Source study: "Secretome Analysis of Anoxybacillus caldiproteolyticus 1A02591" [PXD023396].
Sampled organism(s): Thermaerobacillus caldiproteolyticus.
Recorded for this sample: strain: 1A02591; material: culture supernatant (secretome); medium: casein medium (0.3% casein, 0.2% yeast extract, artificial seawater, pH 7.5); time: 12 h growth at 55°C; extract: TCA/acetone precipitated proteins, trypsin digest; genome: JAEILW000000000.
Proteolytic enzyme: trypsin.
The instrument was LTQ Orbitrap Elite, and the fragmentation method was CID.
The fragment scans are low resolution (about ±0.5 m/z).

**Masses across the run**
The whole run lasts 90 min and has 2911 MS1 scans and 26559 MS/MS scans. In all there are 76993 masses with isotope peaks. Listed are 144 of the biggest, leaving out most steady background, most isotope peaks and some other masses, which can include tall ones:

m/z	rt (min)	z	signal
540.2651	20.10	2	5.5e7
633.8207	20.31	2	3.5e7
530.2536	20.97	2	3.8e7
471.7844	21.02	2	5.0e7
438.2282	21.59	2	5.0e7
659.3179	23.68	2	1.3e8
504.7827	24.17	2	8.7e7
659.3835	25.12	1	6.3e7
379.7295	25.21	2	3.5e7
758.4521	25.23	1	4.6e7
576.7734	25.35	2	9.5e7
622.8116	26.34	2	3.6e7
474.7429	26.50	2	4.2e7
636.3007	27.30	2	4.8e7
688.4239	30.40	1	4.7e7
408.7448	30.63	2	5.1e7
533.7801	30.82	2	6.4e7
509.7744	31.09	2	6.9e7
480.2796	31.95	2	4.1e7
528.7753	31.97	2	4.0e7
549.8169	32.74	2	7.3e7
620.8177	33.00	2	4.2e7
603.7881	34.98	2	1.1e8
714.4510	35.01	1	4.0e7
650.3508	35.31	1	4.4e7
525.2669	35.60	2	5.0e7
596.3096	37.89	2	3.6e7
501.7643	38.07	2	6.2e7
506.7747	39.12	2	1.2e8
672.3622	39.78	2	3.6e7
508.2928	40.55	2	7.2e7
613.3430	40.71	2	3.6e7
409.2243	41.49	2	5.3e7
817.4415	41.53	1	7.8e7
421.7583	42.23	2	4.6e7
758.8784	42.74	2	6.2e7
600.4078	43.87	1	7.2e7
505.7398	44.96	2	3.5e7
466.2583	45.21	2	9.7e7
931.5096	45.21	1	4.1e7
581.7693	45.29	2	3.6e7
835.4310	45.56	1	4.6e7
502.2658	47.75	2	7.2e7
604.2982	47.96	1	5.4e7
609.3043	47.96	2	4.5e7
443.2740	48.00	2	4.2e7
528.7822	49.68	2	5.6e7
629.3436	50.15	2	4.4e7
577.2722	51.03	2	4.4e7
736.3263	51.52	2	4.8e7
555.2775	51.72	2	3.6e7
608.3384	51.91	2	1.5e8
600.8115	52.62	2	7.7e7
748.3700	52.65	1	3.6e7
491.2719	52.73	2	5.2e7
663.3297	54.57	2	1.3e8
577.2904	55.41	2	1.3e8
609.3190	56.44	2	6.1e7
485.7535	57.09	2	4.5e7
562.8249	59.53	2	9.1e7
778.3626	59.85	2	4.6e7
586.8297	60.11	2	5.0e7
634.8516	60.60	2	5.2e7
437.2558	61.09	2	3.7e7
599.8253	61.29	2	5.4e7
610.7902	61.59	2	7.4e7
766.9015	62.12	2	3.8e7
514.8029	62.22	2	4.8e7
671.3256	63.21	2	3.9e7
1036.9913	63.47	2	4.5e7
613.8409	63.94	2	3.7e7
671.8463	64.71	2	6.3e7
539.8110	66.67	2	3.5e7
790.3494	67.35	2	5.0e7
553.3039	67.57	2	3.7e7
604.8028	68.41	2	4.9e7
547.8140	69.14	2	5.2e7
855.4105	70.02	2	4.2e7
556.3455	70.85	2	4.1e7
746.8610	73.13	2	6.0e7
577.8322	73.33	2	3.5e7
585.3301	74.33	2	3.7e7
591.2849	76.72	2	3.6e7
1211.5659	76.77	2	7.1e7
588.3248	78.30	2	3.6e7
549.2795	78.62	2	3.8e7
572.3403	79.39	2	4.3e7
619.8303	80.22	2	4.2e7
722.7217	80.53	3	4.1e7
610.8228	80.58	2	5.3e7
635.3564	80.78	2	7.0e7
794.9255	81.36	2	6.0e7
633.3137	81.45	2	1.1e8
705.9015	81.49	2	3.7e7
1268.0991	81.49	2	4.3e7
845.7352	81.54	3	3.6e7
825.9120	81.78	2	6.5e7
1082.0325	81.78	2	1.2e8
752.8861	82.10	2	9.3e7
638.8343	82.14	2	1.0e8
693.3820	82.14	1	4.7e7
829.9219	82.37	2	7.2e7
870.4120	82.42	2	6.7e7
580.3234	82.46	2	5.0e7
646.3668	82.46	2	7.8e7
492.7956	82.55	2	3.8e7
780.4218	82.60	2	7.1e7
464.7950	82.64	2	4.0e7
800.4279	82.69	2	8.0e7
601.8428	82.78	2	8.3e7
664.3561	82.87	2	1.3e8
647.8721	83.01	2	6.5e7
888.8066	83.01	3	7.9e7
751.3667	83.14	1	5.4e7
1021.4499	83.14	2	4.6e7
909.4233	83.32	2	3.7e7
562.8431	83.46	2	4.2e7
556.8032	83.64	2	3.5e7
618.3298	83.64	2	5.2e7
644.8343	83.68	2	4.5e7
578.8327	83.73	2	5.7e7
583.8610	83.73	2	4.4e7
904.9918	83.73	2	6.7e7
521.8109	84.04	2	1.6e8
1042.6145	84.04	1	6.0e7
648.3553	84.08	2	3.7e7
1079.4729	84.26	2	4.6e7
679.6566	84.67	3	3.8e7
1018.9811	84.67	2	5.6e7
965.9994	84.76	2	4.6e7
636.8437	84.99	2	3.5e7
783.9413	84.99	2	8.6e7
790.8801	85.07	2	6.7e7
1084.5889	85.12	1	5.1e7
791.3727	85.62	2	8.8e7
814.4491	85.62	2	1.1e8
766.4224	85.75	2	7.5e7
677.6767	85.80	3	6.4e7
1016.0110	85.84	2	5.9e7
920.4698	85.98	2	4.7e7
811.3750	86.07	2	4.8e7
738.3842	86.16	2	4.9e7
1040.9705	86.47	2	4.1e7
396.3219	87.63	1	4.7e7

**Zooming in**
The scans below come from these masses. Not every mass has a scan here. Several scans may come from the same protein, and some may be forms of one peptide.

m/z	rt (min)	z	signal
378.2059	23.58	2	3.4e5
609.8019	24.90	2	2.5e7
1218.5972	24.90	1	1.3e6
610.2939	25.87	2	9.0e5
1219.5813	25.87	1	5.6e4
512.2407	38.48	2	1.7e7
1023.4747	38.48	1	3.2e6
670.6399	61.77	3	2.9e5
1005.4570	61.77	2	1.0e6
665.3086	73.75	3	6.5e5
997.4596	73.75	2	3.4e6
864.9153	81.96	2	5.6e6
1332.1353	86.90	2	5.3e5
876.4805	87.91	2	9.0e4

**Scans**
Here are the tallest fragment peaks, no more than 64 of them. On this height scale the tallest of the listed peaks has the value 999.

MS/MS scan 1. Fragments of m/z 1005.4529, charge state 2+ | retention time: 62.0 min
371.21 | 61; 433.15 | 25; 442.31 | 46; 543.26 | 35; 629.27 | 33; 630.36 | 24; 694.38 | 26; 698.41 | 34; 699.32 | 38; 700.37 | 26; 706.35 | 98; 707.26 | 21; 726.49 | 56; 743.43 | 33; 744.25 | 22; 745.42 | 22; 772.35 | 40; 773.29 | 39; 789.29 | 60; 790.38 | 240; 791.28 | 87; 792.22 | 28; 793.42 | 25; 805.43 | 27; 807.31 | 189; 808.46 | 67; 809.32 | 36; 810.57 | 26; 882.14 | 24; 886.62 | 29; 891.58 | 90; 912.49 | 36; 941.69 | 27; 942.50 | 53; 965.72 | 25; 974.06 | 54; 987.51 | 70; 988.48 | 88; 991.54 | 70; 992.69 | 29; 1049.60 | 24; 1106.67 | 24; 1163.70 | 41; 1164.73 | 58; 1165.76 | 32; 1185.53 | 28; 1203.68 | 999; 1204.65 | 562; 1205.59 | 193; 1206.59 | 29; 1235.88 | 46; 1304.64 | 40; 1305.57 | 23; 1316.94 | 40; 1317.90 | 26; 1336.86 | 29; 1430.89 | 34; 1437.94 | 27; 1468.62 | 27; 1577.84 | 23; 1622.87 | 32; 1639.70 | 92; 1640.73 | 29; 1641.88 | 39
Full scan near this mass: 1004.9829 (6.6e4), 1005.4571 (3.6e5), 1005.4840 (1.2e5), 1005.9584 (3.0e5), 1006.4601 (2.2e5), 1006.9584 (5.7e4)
Leading candidate: C[Carbamidomethyl]SGQM[Oxidation]NIPDGEVYTAPVR [almost certain]
Source protein: Aminopeptidase (HNR31_000594, A0A7V9Z4D5, Thermaerobacillus caldiproteolyticus)
What each peak is: 371.21 is y3; 442.31 is y4; 543.26 is y5; 706.35 is y6; 805.43 is y7; 991.54 is y9; 1106.67 is y10; 1203.68 is y11; 1430.89 is y13; 1577.84 is y14; 882.14 is y16++; 433.15 is b4; 694.38 is b6; 807.31 is b7; 1304.64 is b12; 1639.70 is b15; 1185.53 is y11-H2O; 789.29 is b7-H2O; 790.38 is b7-NH3; 707.26 is y6 13C; 791.28 is b7-NH3 13C; 808.46 is b7 13C; 992.69 is y9 13C; 1204.65 is y11 13C; 1305.57 is b12 13C; 1640.73 is b15 13C

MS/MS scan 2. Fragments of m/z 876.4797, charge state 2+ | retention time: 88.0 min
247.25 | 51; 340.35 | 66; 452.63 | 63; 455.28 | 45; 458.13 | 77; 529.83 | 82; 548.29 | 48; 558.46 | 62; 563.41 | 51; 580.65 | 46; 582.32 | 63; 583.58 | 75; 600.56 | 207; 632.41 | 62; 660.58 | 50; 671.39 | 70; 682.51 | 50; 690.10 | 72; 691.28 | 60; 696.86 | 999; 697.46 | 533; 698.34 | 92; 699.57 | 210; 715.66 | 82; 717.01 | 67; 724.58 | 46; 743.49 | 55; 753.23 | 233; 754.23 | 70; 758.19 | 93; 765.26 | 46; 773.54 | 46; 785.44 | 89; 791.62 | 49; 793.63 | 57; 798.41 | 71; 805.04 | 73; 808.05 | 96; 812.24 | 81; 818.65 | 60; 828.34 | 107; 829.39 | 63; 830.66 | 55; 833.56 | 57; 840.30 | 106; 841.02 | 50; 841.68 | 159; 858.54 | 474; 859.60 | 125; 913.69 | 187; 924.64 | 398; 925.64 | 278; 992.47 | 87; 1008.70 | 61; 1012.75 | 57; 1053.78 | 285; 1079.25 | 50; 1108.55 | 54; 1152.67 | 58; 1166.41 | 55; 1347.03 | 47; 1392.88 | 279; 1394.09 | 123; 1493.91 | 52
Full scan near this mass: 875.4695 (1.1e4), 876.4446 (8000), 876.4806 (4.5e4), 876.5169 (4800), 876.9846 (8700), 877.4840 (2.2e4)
Leading candidate: FVIPELEPLNPENLK [highly likely]
Source protein: Aminopeptidase (HNR31_000594, A0A7V9Z4D5, Thermaerobacillus caldiproteolyticus)
What each peak is: 600.56 is y5; 924.64 is y8; 1053.78 is y9; 1392.88 is y12; 696.86 is y12++; 247.25 is b2; 699.57 is b6; 925.64 is b8; 1152.67 is b10; 682.51 is b6-NH3; 558.46 is a5

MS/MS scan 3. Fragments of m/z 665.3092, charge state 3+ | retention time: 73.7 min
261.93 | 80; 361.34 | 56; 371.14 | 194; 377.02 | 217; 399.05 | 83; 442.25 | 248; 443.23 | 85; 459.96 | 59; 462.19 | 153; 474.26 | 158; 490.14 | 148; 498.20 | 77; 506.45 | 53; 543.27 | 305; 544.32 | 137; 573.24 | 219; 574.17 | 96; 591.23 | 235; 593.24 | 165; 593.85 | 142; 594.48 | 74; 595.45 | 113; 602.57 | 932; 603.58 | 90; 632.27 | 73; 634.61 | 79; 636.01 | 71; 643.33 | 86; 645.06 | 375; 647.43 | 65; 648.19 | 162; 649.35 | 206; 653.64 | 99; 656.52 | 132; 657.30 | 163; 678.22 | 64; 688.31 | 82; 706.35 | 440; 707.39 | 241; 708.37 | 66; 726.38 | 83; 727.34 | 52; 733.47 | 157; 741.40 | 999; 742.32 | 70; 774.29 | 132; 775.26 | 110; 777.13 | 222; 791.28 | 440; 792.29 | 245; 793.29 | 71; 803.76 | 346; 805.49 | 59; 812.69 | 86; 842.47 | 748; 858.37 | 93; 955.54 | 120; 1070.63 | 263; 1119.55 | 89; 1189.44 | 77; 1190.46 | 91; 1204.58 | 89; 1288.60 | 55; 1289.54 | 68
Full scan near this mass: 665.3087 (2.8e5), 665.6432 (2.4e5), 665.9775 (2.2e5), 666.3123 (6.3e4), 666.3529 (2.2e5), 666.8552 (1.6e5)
Compared with scan 1, this peptide measures about 15.99 Da lighter. The peaks in common include scan 1's y3, y4, y5, y6 and y7. Shifted by that mass: that scan's b6 to 678.22, b7 to 791.28, b12 to 1288.60.
Leading candidate: C[Carbamidomethyl]SGQMNIPDGEVYTAPVR [highly likely]
Source protein: Aminopeptidase (HNR31_000594, A0A7V9Z4D5, Thermaerobacillus caldiproteolyticus)
What each peak is: 371.14 is y3; 442.25 is y4; 543.27 is y5; 706.35 is y6; 805.49 is y7; 602.57 is y11++; 678.22 is b6; 791.28 is b7; 1189.44 is b11; 595.45 is b11++; 1288.60 is b12; 645.06 is b12++; 726.38 is b13++; 777.13 is b14++; 812.69 is b15++; 688.31 is y6-H2O; 593.24 is y11-H2O++; 774.29 is b7-NH3; 803.76 is b15-H2O++; 443.23 is y4 13C; 544.32 is y5 13C; 707.39 is y6 13C; 792.29 is b7 13C

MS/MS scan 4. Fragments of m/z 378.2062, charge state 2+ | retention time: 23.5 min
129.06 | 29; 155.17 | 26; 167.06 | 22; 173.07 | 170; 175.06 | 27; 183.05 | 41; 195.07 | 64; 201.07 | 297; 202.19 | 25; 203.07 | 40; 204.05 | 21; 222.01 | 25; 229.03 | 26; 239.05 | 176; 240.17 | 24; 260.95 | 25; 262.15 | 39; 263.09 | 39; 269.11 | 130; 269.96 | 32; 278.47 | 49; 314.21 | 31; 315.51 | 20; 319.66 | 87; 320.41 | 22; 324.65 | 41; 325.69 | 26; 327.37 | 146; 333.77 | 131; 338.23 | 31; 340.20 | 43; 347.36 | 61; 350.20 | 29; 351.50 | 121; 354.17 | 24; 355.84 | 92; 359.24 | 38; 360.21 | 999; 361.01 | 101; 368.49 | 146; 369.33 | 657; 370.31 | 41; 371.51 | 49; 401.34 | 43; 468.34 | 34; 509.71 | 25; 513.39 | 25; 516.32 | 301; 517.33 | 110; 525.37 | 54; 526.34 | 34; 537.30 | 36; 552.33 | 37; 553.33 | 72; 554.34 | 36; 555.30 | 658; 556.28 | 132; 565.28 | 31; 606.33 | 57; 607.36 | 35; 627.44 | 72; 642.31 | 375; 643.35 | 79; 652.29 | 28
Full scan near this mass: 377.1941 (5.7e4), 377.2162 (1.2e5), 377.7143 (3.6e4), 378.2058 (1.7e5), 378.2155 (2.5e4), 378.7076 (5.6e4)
Leading candidate: none found

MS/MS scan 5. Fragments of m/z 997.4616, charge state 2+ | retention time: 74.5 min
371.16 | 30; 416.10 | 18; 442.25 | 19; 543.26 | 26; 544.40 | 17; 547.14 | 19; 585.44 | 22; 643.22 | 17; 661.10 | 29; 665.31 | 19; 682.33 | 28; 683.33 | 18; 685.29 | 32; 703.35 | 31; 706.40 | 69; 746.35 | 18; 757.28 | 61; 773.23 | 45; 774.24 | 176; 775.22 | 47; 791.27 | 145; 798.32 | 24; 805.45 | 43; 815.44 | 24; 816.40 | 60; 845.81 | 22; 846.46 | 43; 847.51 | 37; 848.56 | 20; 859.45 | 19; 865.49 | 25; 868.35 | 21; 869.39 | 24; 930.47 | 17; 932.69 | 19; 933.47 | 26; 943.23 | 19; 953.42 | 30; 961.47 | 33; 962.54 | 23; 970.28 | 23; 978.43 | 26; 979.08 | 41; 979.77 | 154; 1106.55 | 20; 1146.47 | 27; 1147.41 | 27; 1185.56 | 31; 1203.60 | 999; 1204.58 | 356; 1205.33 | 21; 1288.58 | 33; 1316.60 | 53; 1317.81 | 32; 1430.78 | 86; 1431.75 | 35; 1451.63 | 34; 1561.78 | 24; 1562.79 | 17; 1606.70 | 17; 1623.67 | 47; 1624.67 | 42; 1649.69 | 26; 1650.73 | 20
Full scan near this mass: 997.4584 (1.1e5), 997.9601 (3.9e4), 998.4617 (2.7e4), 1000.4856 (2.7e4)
Same neutral mass as scan 3, at another charge. Recurring here: scan 3's b7, b12, y3, y4, y5, y6 and y7.
Leading candidate: C[Carbamidomethyl]SGQMNIPDGEVYTAPVR [almost certain]
Source protein: Aminopeptidase (HNR31_000594, A0A7V9Z4D5, Thermaerobacillus caldiproteolyticus)
What each peak is: 371.16 is y3; 442.25 is y4; 543.26 is y5; 706.40 is y6; 805.45 is y7; 1203.60 is y11; 1316.60 is y12; 1430.78 is y13; 1561.78 is y14; 791.27 is b7; 1288.58 is b12; 1451.63 is b13; 1623.67 is b15; 1185.56 is y11-H2O; 416.10 is b4-NH3; 547.14 is b5-NH3; 661.10 is b6-NH3; 773.23 is b7-H2O; 774.24 is b7-NH3; 775.22 is b7-NH3 13C; 1204.58 is y11 13C; 1431.75 is y13 13C; 1562.79 is y14 13C; 1624.67 is b15 13C

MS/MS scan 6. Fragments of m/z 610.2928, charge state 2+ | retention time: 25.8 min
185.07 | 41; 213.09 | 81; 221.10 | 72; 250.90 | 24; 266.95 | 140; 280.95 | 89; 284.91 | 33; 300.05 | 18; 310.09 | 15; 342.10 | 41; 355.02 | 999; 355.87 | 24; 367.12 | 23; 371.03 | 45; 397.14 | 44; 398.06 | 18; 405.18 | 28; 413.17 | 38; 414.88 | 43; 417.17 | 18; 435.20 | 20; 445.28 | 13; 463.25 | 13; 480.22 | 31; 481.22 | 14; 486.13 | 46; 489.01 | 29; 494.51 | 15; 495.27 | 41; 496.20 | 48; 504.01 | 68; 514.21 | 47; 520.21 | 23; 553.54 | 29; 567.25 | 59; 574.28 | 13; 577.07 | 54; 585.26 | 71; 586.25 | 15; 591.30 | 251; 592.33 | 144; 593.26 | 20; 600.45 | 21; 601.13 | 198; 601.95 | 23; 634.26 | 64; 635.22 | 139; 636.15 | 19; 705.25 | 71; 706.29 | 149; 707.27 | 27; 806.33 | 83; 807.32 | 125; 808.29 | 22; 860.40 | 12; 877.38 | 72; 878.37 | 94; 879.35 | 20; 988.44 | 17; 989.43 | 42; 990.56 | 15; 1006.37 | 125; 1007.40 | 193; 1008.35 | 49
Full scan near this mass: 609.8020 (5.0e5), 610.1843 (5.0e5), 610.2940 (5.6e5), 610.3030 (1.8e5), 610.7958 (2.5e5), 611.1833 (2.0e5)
Leading candidate: IVEATAN[Deamidated]DTER [almost certain]
Source protein: Aminopeptidase (HNR31_000594, A0A7V9Z4D5, Thermaerobacillus caldiproteolyticus)
What each peak is: 405.18 is y3; 520.21 is y4; 635.22 is y5; 706.29 is y6; 807.32 is y7; 878.37 is y8; 1007.40 is y9; 213.09 is b2; 342.10 is b3; 413.17 is b4; 514.21 is b5; 585.26 is b6; 989.43 is y9-H2O; 496.20 is b5-H2O; 567.25 is b6-H2O; 185.07 is a2; 601.13 is precursor-H2O++; 586.25 is b6 13C; 636.15 is y5 13C; 707.27 is y6 13C; 808.29 is y7 13C; 879.35 is y8 13C; 990.56 is y9-H2O 13C; 1008.35 is y9 13C

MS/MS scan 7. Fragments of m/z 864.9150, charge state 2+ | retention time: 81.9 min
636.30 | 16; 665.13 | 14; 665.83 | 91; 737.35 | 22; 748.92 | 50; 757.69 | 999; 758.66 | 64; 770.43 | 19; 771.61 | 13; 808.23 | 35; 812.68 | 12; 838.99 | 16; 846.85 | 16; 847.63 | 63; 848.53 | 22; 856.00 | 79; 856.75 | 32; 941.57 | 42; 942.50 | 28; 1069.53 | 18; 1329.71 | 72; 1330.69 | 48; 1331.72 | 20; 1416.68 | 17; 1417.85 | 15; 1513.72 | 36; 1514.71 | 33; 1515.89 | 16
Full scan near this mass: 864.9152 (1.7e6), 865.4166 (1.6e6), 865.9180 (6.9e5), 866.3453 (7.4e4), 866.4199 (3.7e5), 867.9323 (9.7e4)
Leading candidate: NTPSPYQGFTFENVK [almost certain]
Source protein: Aminopeptidase (HNR31_000594, A0A7V9Z4D5, Thermaerobacillus caldiproteolyticus)
What each peak is: 636.30 is y5; 737.35 is y6; 941.57 is y8; 1329.71 is y11; 1513.72 is y13; 757.69 is y13++; 856.00 is precursor-H2O++; 942.50 is y8 13C; 1330.69 is y11 13C; 1514.71 is y13 13C

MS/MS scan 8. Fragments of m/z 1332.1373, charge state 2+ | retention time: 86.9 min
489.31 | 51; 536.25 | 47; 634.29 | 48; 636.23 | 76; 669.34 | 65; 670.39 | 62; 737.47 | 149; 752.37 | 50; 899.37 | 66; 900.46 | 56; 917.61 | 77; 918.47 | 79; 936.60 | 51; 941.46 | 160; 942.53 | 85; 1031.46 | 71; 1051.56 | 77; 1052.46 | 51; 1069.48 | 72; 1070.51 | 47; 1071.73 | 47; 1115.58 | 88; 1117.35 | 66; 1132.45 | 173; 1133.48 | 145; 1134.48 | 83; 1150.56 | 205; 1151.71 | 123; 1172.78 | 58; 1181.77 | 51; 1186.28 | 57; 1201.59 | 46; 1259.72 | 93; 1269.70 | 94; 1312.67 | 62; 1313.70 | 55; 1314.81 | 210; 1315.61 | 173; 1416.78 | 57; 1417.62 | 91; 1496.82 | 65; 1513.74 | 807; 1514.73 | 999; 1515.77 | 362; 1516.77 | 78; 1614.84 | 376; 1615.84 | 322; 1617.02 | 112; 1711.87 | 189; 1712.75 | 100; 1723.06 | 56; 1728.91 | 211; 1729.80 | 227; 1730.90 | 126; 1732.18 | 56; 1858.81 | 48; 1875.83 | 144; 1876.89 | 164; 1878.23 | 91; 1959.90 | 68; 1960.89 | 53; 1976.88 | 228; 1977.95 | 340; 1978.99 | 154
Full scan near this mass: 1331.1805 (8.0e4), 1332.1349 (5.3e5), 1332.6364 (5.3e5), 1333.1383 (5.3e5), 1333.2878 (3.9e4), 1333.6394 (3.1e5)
Compared with scan 7, the neutral mass is about 934.44 Da heavier. Recurring here: that scan's y5, y6, y8 and y13.
Leading candidate: DSVNGTITFNTPSPYQGFTFENVK [almost certain]
Source protein: Aminopeptidase (HNR31_000594, A0A7V9Z4D5, Thermaerobacillus caldiproteolyticus)
What each peak is: 489.31 is y4; 636.23 is y5; 737.47 is y6; 941.46 is y8; 1069.48 is y9; 1416.78 is y12; 1513.74 is y13; 1614.84 is y14; 1728.91 is y15; 1875.83 is y16; 1976.88 is y17; 1181.77 is y21++; 1150.56 is b11; 1723.06 is b16; 1051.56 is y9-H2O; 1312.67 is y11-NH3; 1496.82 is y13-NH3; 1711.87 is y15-NH3; 1858.81 is y16-NH3; 1959.90 is y17-NH3; 1115.58 is y20-H2O++; 1172.78 is y21-H2O++; 669.34 is b7-H2O; 917.61 is b9-H2O; 918.47 is b9-NH3; 1031.46 is b10-H2O; 1132.45 is b11-H2O; 942.53 is y8 13C; 1070.51 is y9 13C; 1151.71 is b11 13C; 1313.70 is y11-NH3 13C; 1615.84 is y14 13C; 1712.75 is y15-NH3 13C; 1729.80 is y15 13C; 1876.89 is y16 13C; 1960.89 is y17-NH3 13C; 1977.95 is y17 13C

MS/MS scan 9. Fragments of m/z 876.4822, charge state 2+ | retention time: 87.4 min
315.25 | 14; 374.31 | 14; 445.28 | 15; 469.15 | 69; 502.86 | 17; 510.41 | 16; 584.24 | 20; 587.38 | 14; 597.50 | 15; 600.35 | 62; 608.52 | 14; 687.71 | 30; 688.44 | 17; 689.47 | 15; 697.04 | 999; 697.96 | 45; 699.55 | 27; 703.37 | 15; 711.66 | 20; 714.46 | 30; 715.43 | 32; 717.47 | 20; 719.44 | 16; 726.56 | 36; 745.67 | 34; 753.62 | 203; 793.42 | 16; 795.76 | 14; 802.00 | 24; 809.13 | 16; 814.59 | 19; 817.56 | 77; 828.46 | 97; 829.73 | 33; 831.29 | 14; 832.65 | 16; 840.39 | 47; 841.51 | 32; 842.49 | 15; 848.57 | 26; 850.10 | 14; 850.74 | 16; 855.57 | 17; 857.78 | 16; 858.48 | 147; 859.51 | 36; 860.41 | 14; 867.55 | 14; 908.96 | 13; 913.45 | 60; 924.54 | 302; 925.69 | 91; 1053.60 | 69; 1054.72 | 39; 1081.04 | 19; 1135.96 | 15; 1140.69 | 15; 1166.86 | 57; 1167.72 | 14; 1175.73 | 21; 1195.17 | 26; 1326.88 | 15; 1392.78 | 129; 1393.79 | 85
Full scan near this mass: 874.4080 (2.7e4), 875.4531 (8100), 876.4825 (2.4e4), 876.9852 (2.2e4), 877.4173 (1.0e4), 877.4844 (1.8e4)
The same precursor as scan 2. Shared peaks include scan 2's b6, y5, y8, y9, y12 and y12++.
Leading candidate: FVIPELEPLNPENLK [almost certain]
Source protein: Aminopeptidase (HNR31_000594, A0A7V9Z4D5, Thermaerobacillus caldiproteolyticus)
What each peak is: 374.31 is y3; 600.35 is y5; 714.46 is y6; 924.54 is y8; 1053.60 is y9; 1392.78 is y12; 697.04 is y12++; 753.62 is y13++; 699.55 is b6; 828.46 is b7; 925.69 is y8 13C; 1054.72 is y9 13C; 1393.79 is y12 13C

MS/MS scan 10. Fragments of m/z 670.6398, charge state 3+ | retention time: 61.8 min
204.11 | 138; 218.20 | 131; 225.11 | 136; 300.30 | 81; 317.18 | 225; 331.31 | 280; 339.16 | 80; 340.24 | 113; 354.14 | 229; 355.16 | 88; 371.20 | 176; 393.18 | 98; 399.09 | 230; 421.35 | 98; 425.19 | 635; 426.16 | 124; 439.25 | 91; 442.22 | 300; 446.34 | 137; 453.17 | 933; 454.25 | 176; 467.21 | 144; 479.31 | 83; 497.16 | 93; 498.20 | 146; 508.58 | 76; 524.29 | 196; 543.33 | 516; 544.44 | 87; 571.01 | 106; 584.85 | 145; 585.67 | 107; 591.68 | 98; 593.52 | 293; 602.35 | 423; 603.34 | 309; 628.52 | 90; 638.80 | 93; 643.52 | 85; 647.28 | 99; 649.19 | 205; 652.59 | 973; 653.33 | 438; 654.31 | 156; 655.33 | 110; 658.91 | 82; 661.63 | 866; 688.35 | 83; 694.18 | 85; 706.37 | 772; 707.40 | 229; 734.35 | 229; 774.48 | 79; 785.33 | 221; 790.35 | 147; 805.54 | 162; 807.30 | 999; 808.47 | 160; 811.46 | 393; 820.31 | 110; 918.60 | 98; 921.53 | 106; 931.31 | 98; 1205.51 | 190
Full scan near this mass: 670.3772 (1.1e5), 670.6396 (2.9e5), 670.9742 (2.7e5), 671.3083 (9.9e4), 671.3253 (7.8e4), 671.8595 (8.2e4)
Same neutral mass as scan 1, in a different charge state and at about the same time. Shared peaks include that scan's b6, b7, y3, y4, y5, y6 and y7.
Leading candidate: C[Carbamidomethyl]SGQM[Oxidation]NIPDGEVYTAPVR [highly likely]
Source protein: Aminopeptidase (HNR31_000594, A0A7V9Z4D5, Thermaerobacillus caldiproteolyticus)
What each peak is: 371.20 is y3; 442.22 is y4; 543.33 is y5; 706.37 is y6; 805.54 is y7; 602.35 is y11++; 658.91 is y12++; 694.18 is b6; 807.30 is b7; 1205.51 is b11; 652.59 is b12++; 734.35 is b13++; 820.31 is b15++; 918.60 is b17++; 425.19 is y4-NH3; 688.35 is y6-H2O; 811.46 is b15-H2O++; 426.16 is y4-NH3 13C; 544.44 is y5 13C; 707.40 is y6 13C; 808.47 is b7 13C

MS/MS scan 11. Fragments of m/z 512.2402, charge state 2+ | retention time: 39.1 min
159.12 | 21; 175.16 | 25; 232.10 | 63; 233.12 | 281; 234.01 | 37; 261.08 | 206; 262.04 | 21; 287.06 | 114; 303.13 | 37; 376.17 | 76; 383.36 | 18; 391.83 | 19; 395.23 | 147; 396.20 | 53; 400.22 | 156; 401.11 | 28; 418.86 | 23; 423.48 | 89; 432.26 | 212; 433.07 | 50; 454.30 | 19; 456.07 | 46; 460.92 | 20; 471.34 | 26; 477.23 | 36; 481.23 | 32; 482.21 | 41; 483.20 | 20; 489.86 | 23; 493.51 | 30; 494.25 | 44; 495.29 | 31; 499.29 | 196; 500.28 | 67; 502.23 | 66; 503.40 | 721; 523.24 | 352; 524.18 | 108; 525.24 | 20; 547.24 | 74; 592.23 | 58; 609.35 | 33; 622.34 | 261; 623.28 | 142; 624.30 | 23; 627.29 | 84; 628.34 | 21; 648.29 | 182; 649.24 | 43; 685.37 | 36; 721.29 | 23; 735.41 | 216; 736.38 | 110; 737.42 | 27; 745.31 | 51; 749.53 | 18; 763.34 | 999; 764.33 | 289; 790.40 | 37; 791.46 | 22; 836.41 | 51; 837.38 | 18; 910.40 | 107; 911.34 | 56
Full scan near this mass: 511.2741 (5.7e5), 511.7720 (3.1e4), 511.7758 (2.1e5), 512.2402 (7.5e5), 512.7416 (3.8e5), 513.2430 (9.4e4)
Leading candidate: IFDTDEGAR [almost certain]
Source protein: Aminopeptidase (HNR31_000594, A0A7V9Z4D5, Thermaerobacillus caldiproteolyticus)
What each peak is: 175.16 is y1; 303.13 is y3; 432.26 is y4; 547.24 is y5; 648.29 is y6; 763.34 is y7; 910.40 is y8; 261.08 is b2; 376.17 is b3; 477.23 is b4; 592.23 is b5; 721.29 is b6; 745.31 is y7-H2O; 233.12 is a2; 503.40 is precursor-H2O++; 433.07 is y4 13C; 649.24 is y6 13C; 764.33 is y7 13C; 911.34 is y8 13C

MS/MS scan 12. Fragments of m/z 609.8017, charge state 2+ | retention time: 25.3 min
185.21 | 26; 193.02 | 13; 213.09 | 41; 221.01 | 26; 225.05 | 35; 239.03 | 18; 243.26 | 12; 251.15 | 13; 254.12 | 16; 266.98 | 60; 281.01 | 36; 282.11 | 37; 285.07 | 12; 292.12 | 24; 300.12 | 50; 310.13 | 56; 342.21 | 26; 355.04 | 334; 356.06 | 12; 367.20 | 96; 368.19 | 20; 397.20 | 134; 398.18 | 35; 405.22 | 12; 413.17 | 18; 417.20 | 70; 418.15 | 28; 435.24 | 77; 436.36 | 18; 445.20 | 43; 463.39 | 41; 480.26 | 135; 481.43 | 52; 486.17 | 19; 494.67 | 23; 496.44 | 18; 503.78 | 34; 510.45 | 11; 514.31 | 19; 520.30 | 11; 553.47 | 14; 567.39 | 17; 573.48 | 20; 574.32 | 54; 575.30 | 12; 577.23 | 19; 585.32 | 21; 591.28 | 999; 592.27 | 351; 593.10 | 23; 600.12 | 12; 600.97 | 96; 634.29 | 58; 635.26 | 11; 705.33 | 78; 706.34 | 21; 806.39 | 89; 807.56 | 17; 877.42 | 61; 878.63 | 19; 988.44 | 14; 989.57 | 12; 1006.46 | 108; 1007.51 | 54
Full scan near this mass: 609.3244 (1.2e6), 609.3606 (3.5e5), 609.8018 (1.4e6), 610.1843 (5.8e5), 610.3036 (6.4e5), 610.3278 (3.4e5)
Compared with scan 6, this peptide measures about 0.98 Da lighter. The peaks in common include scan 6's b2, b3, b5, b6 and y4.
Leading candidate: IVEATANDTER [almost certain]
Source protein: Aminopeptidase (HNR31_000594, A0A7V9Z4D5, Thermaerobacillus caldiproteolyticus)
What each peak is: 520.30 is y4; 634.29 is y5; 705.33 is y6; 806.39 is y7; 877.42 is y8; 1006.46 is y9; 503.78 is y9++; 213.09 is b2; 342.21 is b3; 514.31 is b5; 585.32 is b6; 185.21 is a2; 600.97 is precursor-H2O++; 635.26 is y5 13C; 706.34 is y6 13C; 807.56 is y7 13C; 1007.51 is y9 13C

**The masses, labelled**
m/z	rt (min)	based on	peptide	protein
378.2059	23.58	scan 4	unknown	-
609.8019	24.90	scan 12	IVEATANDTER	Aminopeptidase (A0A7V9Z4D5)
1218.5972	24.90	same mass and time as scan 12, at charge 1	IVEATANDTER	Aminopeptidase (A0A7V9Z4D5)
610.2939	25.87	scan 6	IVEATAN[Deamidated]DTER	Aminopeptidase (A0A7V9Z4D5)
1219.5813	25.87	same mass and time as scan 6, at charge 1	IVEATAN[Deamidated]DTER	Aminopeptidase (A0A7V9Z4D5)
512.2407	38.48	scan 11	IFDTDEGAR	Aminopeptidase (A0A7V9Z4D5)
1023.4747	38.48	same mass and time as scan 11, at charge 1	IFDTDEGAR	Aminopeptidase (A0A7V9Z4D5)
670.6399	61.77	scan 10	C[Carbamidomethyl]SGQM[Oxidation]NIPDGEVYTAPVR	Aminopeptidase (A0A7V9Z4D5)
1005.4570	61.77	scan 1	C[Carbamidomethyl]SGQM[Oxidation]NIPDGEVYTAPVR	Aminopeptidase (A0A7V9Z4D5)
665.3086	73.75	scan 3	C[Carbamidomethyl]SGQMNIPDGEVYTAPVR	Aminopeptidase (A0A7V9Z4D5)
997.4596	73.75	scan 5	C[Carbamidomethyl]SGQMNIPDGEVYTAPVR	Aminopeptidase (A0A7V9Z4D5)
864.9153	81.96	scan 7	NTPSPYQGFTFENVK	Aminopeptidase (A0A7V9Z4D5)
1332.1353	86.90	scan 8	DSVNGTITFNTPSPYQGFTFENVK	Aminopeptidase (A0A7V9Z4D5)
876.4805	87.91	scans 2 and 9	FVIPELEPLNPENLK	Aminopeptidase (A0A7V9Z4D5)

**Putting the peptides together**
- Scans 1, 2, 3, 5, 6, 7, 8, 9, 10, 11 and 12: 6 peptides of Aminopeptidase (HNR31_000594, A0A7V9Z4D5, Thermaerobacillus caldiproteolyticus). These scans cover residues 207-248, 256-266, 270-278 and 357-371 of its 371 residues.